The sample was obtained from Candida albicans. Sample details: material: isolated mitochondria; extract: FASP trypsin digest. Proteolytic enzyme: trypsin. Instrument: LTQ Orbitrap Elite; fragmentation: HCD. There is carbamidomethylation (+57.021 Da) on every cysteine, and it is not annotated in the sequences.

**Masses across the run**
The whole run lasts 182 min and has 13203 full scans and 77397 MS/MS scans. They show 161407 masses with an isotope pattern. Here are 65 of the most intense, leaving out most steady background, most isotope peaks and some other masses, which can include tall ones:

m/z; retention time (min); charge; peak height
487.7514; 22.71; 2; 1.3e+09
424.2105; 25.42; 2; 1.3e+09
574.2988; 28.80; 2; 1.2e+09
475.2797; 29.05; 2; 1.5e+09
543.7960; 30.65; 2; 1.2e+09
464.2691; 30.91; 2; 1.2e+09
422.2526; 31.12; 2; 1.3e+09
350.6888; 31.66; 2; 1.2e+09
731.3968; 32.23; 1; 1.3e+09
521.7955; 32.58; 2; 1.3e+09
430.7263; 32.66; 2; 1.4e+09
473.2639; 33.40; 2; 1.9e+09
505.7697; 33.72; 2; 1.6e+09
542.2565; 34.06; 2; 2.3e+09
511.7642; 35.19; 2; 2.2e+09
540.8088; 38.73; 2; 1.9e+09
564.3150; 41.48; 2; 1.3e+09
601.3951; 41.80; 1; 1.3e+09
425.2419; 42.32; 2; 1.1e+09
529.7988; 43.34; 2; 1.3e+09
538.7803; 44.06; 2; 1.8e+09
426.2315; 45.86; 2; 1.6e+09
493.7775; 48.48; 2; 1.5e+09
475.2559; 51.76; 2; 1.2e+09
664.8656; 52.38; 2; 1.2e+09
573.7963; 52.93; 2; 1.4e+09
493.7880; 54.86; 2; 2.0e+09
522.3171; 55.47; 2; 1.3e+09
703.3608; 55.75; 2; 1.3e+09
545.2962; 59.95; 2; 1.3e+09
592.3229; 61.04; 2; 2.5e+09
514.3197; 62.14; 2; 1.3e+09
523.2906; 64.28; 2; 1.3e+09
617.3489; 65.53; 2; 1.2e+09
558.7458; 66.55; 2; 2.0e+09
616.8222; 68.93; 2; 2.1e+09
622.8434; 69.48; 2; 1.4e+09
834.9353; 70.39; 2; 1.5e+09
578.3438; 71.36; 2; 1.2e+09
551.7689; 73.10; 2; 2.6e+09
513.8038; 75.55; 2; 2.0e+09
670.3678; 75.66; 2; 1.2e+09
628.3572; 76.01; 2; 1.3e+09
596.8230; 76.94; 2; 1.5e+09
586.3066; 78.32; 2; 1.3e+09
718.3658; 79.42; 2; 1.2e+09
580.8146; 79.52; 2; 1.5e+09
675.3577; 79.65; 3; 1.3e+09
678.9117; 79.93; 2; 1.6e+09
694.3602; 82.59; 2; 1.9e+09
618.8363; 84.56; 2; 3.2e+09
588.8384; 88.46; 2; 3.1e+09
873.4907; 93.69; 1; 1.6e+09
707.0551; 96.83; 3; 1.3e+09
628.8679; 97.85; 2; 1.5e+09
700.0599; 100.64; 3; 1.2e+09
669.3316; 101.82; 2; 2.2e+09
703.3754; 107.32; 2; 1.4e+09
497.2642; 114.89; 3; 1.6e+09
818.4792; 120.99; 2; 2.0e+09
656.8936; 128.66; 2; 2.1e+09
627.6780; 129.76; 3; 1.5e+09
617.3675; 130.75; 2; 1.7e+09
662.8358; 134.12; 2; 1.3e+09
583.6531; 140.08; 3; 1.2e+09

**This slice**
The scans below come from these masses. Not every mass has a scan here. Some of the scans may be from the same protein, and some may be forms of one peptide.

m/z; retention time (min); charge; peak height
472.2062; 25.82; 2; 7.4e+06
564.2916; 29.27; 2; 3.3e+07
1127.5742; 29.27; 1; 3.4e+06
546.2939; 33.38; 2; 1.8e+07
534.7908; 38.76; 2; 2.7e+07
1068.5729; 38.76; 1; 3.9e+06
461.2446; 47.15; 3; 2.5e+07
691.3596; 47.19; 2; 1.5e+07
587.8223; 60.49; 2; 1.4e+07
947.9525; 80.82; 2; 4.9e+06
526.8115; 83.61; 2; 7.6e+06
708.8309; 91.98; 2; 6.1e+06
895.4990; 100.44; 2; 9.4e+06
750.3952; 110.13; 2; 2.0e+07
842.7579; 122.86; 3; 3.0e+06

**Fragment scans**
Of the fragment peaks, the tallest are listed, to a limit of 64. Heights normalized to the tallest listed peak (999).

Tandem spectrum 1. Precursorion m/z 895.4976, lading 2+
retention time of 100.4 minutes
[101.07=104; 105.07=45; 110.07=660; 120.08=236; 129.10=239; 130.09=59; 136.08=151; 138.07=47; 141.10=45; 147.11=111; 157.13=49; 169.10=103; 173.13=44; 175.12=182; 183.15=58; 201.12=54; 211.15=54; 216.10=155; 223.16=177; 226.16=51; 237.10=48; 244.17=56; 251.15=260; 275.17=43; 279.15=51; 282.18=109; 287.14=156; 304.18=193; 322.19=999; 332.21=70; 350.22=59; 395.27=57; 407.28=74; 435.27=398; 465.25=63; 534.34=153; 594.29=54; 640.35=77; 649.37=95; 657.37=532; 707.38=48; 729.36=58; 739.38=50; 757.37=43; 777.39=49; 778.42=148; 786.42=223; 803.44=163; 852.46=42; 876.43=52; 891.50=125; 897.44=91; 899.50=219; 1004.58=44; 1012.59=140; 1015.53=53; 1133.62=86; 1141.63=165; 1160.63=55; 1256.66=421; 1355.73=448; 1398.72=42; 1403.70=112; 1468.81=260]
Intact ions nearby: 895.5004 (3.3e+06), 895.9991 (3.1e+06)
Likeliest peptide: AIHLVDELIEPGTQVR - high
Marked peaks:
* 101.07 = Q immonium
* 110.07 = H immonium
* 157.13 = a2
* 175.12 = y1
* 223.16 = IH-CO internal
* 251.15 = IH internal
* 287.14 = GTQ internal
* 304.18 = b3-H2O
* 322.19 = b3
* 350.22 = HLV internal
* 407.28 = a4
* 435.27 = b4
* 465.25 = HLVD internal
* 534.34 = b5
* 640.35 = y6-NH3
* 649.37 = b6
* 657.37 = y6
* 778.42 = b7
* 786.42 = y7
* 803.44 = y14++
* 891.50 = b8
* 899.50 = y8
* 1004.58 = b9
* 1012.59 = y9
* 1133.62 = b10
* 1141.63 = y10
* 1256.66 = y11
* 1355.73 = y12
* 1468.81 = y13

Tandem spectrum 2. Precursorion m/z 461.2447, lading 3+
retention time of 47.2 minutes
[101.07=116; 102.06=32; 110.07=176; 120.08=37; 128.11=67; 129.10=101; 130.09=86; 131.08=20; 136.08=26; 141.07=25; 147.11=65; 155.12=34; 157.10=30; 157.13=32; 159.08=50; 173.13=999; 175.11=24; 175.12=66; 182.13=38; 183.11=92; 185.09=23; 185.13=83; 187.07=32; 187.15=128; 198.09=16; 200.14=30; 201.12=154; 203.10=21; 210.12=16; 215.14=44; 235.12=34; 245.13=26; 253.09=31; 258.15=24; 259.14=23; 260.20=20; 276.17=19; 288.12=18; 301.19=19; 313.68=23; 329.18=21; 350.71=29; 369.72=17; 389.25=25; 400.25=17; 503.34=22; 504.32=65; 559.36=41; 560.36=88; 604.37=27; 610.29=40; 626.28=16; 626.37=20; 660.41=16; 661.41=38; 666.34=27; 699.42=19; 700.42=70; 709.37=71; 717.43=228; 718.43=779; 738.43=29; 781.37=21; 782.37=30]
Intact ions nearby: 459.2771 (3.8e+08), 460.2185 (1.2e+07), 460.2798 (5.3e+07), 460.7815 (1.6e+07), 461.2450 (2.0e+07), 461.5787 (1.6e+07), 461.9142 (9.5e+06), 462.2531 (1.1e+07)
Likeliest peptide: QVTGEEPHPFLK - fairly high
Marked peaks:
* 101.07 = a1
* 102.06 = E immonium
* 110.07 = H immonium
* 120.08 = F immonium
* 129.10 = y1-H2O
* 130.09 = y1-NH3
* 147.11 = y1
* 200.14 = a2
* 210.12 = b2-H2O
* 260.20 = y2
* 301.19 = a3
* 329.18 = b3
* 369.72 = y6++
* 504.32 = y4
* 626.28 = b6-H2O
* 738.43 = y6

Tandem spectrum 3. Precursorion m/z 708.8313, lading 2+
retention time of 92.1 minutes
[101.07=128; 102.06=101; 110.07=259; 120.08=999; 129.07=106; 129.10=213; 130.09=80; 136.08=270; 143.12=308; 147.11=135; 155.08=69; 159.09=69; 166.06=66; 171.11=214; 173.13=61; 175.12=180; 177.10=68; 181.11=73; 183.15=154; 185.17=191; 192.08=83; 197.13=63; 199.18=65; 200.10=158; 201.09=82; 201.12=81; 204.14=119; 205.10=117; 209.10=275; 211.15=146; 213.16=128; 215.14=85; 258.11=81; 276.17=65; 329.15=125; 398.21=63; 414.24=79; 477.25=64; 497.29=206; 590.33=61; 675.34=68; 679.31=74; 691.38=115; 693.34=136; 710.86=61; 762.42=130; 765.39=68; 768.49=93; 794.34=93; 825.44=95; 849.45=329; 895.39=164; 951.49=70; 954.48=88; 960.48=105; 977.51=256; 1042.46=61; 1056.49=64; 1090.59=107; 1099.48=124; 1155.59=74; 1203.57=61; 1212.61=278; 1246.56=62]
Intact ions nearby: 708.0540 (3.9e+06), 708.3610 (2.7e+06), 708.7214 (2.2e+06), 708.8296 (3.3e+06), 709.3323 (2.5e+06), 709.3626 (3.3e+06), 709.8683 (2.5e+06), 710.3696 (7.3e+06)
Likeliest peptide: AVFGFTDSDCIGK - high
Marked peaks:
* 120.08 = F immonium
* 129.10 = y1-H2O
* 130.09 = y1-NH3
* 143.12 = a2
* 147.11 = y1
* 171.11 = b2
* 204.14 = y2
* 477.25 = y4
* 679.31 = y6
* 794.34 = y7
* 895.39 = y8
* 1042.46 = y9
* 1099.48 = y10
* 1246.56 = y11

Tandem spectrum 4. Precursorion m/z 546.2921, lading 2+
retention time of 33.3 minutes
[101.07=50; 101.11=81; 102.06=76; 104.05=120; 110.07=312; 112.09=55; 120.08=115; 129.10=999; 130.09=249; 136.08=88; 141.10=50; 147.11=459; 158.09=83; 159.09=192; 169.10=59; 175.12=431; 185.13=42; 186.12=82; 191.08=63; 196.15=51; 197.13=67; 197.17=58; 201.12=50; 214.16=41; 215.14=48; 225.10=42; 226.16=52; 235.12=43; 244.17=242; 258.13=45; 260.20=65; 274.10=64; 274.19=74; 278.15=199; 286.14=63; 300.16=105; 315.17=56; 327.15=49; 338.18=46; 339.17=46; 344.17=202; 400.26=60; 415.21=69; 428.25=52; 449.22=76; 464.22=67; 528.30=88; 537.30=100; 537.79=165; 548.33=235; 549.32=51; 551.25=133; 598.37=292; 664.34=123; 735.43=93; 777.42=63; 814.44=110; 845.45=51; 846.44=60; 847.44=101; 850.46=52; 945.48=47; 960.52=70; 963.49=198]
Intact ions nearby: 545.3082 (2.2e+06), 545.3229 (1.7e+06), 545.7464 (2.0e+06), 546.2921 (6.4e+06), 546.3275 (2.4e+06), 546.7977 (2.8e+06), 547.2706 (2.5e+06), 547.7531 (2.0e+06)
Likeliest peptide: KGEILSGEMK - fairly high
Marked peaks:
* 101.11 = a1
* 102.06 = E immonium
* 104.05 = M immonium
* 129.10 = y1-H2O
* 130.09 = y1-NH3
* 147.11 = y1
* 169.10 = b2-NH3
* 186.12 = b2
* 274.10 = SGE internal
* 278.15 = y2
* 300.16 = GEI internal
* 315.17 = b3
* 400.26 = a4
* 428.25 = b4
* 464.22 = y4
* 551.25 = y5
* 664.34 = y6
* 777.42 = y7
* 814.44 = b8
* 945.48 = b9
* 963.49 = y9

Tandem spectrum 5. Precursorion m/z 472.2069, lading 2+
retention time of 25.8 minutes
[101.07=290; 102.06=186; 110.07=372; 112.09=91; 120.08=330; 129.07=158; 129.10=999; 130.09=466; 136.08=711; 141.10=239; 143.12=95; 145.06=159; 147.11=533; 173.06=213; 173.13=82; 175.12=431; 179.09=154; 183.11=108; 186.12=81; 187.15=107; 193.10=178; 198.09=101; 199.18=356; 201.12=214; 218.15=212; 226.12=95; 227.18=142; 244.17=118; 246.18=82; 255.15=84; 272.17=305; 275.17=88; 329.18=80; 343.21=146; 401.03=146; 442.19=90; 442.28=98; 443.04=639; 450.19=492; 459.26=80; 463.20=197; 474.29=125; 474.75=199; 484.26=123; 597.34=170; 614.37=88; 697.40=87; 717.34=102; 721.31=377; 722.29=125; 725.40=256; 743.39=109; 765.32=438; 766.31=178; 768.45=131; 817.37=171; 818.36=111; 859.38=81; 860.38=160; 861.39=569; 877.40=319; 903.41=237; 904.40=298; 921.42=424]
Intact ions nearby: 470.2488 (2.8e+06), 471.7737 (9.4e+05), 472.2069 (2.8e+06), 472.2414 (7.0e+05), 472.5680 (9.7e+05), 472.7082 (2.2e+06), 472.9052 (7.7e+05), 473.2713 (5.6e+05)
Likeliest peptide: no confident match

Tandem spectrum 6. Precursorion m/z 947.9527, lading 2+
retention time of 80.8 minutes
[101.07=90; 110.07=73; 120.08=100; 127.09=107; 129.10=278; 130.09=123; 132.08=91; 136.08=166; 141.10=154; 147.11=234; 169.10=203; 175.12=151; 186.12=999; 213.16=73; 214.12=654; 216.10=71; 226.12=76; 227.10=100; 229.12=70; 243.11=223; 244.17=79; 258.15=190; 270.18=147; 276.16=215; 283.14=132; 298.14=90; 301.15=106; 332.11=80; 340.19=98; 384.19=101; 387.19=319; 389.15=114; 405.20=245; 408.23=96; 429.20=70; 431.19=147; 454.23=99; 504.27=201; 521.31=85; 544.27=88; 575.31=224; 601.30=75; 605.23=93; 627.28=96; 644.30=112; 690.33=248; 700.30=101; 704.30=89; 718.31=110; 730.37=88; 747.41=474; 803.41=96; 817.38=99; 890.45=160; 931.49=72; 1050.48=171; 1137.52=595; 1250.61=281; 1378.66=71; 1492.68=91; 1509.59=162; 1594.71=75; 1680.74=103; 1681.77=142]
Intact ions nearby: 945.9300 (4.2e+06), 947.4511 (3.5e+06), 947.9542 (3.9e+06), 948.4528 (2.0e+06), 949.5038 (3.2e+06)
Likeliest peptide: NVSTNQLSCSIDAVEEK isolated at M+1 - high
Marked peaks:
* 101.07 = Q immonium
* 129.10 = y1-H2O
* 130.09 = y1-NH3
* 147.11 = y1
* 186.12 = a2
* 214.12 = b2
* 216.10 = TN internal
* 229.12 = ID internal
* 243.11 = NQ internal
* 258.15 = y2-H2O
* 276.16 = y2
* 283.14 = b3-H2O
* 301.15 = b3
* 384.19 = b4-H2O
* 387.19 = y3-H2O
* 405.20 = y3
* 429.20 = AVEE internal
* 504.27 = y4
* 575.31 = y5
* 627.28 = b6-NH3
* 644.30 = b6
* 690.33 = y6
* 890.45 = y8
* 1050.48 = y9
* 1137.52 = y10
* 1250.61 = y11
* 1378.66 = y12

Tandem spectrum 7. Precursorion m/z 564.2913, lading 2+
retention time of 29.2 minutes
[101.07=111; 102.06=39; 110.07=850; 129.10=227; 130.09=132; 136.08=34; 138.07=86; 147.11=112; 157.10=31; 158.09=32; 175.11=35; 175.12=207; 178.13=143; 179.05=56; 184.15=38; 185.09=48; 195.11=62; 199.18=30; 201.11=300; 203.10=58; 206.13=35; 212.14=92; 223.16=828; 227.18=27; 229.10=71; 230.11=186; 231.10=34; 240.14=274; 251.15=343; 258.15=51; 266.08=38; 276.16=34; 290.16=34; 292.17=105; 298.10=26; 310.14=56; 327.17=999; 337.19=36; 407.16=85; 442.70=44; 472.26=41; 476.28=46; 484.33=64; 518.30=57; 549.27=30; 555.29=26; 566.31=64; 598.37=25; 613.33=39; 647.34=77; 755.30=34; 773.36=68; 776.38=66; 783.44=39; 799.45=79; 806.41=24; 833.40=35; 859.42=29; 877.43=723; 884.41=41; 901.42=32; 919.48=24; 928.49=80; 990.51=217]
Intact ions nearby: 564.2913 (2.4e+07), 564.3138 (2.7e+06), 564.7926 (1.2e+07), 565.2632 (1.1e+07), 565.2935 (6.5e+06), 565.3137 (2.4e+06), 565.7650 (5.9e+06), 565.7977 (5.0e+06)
Likeliest peptide: HITEETLER - high
Marked peaks:
* 102.06 = E immonium
* 110.07 = H immonium
* 158.09 = y1-NH3
* 175.12 = y1
* 203.10 = TE-CO internal
* 223.16 = a2
* 231.10 = TE internal
* 251.15 = b2
* 518.30 = y4
* 555.29 = precursor-H2O++
* 647.34 = y5
* 776.38 = y6
* 806.41 = b7-H2O
* 859.42 = y7-H2O
* 877.43 = y7
* 990.51 = y8

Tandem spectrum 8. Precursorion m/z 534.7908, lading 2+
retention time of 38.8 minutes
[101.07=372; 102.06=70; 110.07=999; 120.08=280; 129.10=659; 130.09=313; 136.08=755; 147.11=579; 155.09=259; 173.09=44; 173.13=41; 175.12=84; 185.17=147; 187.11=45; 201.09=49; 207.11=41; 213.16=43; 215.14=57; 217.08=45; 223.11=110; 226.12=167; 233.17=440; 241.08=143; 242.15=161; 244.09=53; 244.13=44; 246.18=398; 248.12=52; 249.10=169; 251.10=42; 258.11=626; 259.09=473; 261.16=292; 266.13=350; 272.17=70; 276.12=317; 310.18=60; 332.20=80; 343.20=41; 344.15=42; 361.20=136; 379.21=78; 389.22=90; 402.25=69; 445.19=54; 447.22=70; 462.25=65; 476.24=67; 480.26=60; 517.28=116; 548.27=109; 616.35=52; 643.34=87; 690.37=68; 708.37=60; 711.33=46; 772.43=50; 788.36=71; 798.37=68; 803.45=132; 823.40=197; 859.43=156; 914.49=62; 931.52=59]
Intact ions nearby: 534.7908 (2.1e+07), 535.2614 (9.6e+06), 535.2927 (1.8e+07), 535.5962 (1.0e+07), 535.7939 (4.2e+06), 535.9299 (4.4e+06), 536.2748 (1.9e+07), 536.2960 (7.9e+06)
Likeliest peptide: HQLTIDDVK - high
Marked peaks:
* 101.07 = Q immonium
* 110.07 = H immonium
* 129.10 = y1-H2O
* 130.09 = y1-NH3
* 147.11 = y1
* 246.18 = y2
* 248.12 = b2-H2O
* 249.10 = b2-NH3
* 266.13 = b2
* 343.20 = y3-H2O
* 344.15 = IDD internal
* 361.20 = b3-H2O
* 379.21 = b3
* 445.19 = TIDD internal
* 462.25 = b4-H2O
* 476.24 = y4
* 480.26 = b4
* 690.37 = y6
* 708.37 = b6
* 803.45 = y7
* 823.40 = b7
* 914.49 = y8-NH3
* 931.52 = y8
Likely co-fragmented peptide: KSGLAEGYSYTDANK, 3+, precursor 535.26. Ions: y3 332.20, y4 447.22, y5 548.27, b7 643.34, y6 711.33, y7 798.37

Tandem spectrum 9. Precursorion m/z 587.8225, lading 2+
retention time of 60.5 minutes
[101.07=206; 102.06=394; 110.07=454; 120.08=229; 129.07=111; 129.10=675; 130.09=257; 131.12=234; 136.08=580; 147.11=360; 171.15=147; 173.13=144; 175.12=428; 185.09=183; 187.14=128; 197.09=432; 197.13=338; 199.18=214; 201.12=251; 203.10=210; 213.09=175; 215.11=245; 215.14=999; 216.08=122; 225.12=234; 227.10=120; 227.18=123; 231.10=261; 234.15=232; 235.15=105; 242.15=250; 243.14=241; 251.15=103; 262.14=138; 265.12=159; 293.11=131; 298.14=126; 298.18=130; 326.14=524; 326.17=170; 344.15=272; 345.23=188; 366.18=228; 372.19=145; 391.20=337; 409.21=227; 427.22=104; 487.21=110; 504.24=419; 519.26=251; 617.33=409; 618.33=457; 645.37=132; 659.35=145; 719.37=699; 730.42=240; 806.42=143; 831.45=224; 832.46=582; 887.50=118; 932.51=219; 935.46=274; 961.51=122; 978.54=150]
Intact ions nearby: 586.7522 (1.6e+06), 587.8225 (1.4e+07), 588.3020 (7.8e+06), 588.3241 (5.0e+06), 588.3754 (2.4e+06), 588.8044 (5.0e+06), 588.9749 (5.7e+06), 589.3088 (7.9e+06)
Likeliest peptide: ELTTLINQDK - high
Marked peaks:
* 101.07 = Q immonium
* 102.06 = a1
* 129.10 = y1-H2O
* 130.09 = y1-NH3
* 147.11 = y1
* 215.14 = a2
* 225.12 = b2-H2O
* 243.14 = b2
* 262.14 = y2
* 326.17 = b3-H2O
* 372.19 = y3-H2O
* 427.22 = b4-H2O
* 487.21 = y4-NH3
* 504.24 = y4
* 617.33 = y5
* 730.42 = y6
* 932.51 = y8

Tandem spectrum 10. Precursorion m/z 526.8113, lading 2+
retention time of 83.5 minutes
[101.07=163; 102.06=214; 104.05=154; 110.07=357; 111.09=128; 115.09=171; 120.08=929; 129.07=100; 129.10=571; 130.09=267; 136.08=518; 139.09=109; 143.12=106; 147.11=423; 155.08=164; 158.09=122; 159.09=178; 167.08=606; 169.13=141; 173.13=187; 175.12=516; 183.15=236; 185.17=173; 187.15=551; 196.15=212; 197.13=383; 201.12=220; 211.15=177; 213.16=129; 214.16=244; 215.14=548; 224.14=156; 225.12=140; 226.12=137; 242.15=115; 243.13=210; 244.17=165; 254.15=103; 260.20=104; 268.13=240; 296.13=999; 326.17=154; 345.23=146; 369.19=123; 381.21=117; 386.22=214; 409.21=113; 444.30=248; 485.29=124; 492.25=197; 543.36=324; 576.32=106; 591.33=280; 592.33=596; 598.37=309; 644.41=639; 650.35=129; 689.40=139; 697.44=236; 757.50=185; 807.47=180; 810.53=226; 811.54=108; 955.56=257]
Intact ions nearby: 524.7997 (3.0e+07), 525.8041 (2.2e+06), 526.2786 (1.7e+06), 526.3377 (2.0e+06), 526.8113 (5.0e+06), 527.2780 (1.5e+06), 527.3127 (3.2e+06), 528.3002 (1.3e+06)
Likeliest peptide: unknown

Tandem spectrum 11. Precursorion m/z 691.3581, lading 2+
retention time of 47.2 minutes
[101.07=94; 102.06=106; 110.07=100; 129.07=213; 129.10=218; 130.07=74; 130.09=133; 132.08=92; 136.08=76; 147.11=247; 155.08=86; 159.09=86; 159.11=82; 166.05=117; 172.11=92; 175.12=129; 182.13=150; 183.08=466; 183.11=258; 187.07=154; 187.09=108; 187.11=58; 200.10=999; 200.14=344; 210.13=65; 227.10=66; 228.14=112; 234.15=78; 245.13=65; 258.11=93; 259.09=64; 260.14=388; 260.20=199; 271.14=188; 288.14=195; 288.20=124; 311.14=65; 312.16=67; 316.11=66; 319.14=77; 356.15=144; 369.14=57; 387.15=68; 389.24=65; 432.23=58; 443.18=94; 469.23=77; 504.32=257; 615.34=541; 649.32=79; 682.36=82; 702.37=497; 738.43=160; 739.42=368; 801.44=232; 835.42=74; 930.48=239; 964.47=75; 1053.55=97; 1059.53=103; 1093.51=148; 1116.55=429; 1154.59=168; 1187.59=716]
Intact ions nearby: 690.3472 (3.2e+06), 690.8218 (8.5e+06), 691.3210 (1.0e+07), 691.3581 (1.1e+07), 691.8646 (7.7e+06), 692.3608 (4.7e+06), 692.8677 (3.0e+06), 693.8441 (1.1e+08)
Same neutral mass as scan 2, at another charge and at about the same time. Shared peaks include that scan's y1, y2, y4 and y6.
Likeliest peptide: QVTGEEPHPFLK - fairly high
Marked peaks:
* 101.07 = a1
* 102.06 = E immonium
* 110.07 = H immonium
* 129.10 = y1-H2O
* 130.09 = y1-NH3
* 147.11 = y1
* 200.14 = a2
* 210.13 = b2-H2O
* 228.14 = b2
* 260.20 = y2
* 312.16 = b3-NH3
* 504.32 = y4
* 682.36 = precursor-H2O++
* 738.43 = y6
* 1053.55 = y9
* 1154.59 = y10

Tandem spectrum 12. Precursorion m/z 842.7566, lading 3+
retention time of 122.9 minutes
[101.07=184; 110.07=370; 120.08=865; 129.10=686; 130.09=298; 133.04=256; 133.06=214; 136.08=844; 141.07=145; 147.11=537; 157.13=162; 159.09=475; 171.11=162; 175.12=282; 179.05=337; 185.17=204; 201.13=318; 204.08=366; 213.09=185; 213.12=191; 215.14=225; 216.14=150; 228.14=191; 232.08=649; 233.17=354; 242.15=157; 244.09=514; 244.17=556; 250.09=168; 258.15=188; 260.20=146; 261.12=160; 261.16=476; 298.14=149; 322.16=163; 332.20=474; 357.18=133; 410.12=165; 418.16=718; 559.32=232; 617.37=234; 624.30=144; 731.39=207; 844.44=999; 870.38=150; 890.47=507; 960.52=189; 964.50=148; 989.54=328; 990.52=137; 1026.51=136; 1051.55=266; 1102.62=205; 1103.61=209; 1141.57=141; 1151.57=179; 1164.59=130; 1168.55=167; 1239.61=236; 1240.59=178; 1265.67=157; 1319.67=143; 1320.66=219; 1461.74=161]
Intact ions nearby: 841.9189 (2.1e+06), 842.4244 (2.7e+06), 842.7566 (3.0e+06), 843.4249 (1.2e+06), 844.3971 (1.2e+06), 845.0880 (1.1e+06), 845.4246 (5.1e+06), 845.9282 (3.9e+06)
Likeliest peptide: unknown

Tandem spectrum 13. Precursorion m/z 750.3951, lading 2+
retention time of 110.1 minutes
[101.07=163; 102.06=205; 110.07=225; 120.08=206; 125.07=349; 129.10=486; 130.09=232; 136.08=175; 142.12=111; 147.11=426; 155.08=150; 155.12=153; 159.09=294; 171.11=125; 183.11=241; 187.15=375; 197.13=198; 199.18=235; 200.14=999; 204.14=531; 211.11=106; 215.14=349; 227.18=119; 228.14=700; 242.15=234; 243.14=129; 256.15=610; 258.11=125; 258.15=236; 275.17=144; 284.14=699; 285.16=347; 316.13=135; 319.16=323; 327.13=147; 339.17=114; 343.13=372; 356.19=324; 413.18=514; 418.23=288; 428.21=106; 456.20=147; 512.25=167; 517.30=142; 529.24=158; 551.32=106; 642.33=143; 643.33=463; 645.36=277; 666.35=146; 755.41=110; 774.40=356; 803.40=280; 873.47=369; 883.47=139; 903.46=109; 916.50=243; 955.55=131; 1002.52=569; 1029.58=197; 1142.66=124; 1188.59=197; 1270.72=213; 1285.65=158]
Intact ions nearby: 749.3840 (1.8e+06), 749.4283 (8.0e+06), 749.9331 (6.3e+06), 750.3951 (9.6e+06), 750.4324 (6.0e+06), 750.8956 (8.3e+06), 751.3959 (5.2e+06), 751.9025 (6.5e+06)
Likeliest peptide: ITPWEVEGAVVDGK - high
Marked peaks:
* 102.06 = E immonium
* 129.10 = y1-H2O
* 130.09 = y1-NH3
* 147.11 = y1
* 159.09 = W immonium
* 187.15 = a2
* 197.13 = b2-H2O
* 204.14 = y2
* 215.14 = b2
* 258.11 = EGA internal
* 319.16 = y3
* 413.18 = PWE internal
* 418.23 = y4
* 512.25 = PWEV internal
* 517.30 = y5
* 643.33 = y12++
* 645.36 = y7
* 774.40 = y8
* 873.47 = y9
* 1002.52 = y10
* 1188.59 = y11
* 1285.65 = y12
Likely co-fragmented peptide: NLGALLLHDYIQK, 2+, precursor 749.43. Ions: b2 228.14, y2 275.17, b3 285.16, b4 356.19, y4 551.32, y5 666.35, y7 916.50, y8 1029.58, y9 1142.66, y11 1270.72

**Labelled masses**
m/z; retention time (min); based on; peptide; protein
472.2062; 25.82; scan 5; no label; -
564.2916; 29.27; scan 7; HITEETLER; WRS1
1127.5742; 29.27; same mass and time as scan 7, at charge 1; HITEETLER; WRS1
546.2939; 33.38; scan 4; KGEILSGEMK; WRS1
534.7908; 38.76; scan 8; HQLTIDDVK; WRS1
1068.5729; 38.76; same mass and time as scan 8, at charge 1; HQLTIDDVK; WRS1
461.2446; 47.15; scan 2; QVTGEEPHPFLK; WRS1
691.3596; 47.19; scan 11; QVTGEEPHPFLK; WRS1
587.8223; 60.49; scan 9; ELTTLINQDK; Alanine--tRNA ligase (A0A1D8PFC1)
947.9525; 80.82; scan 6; NVSTNQLSCSIDAVEEK isolated at M+1; Alanine--tRNA ligase (A0A1D8PFC1)
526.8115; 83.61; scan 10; no label; -
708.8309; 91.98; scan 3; AVFGFTDSDCIGK; WRS1
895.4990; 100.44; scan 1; AIHLVDELIEPGTQVR; Alanine--tRNA ligase (A0A1D8PFC1)
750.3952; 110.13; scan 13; ITPWEVEGAVVDGK; WRS1
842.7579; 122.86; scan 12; no label; -

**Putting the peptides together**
- Scans 1, 6 and 9: 3 peptides of Alanine--tRNA ligase (CAALFM_C112240CA, A0A1D8PFC1). These scans cover residues 108-123, 305-321 and 383-392 of its 470 residues.
- Scans 2, 3, 4, 7, 8, 11 and 13: 6 peptides of Tryptophan--tRNA ligase, cytoplasmic (WRS1, Q5A3P4). These scans cover residues 20-33, 50-58, 61-72, 144-152, 203-215 and 360-369 of its 424 residues.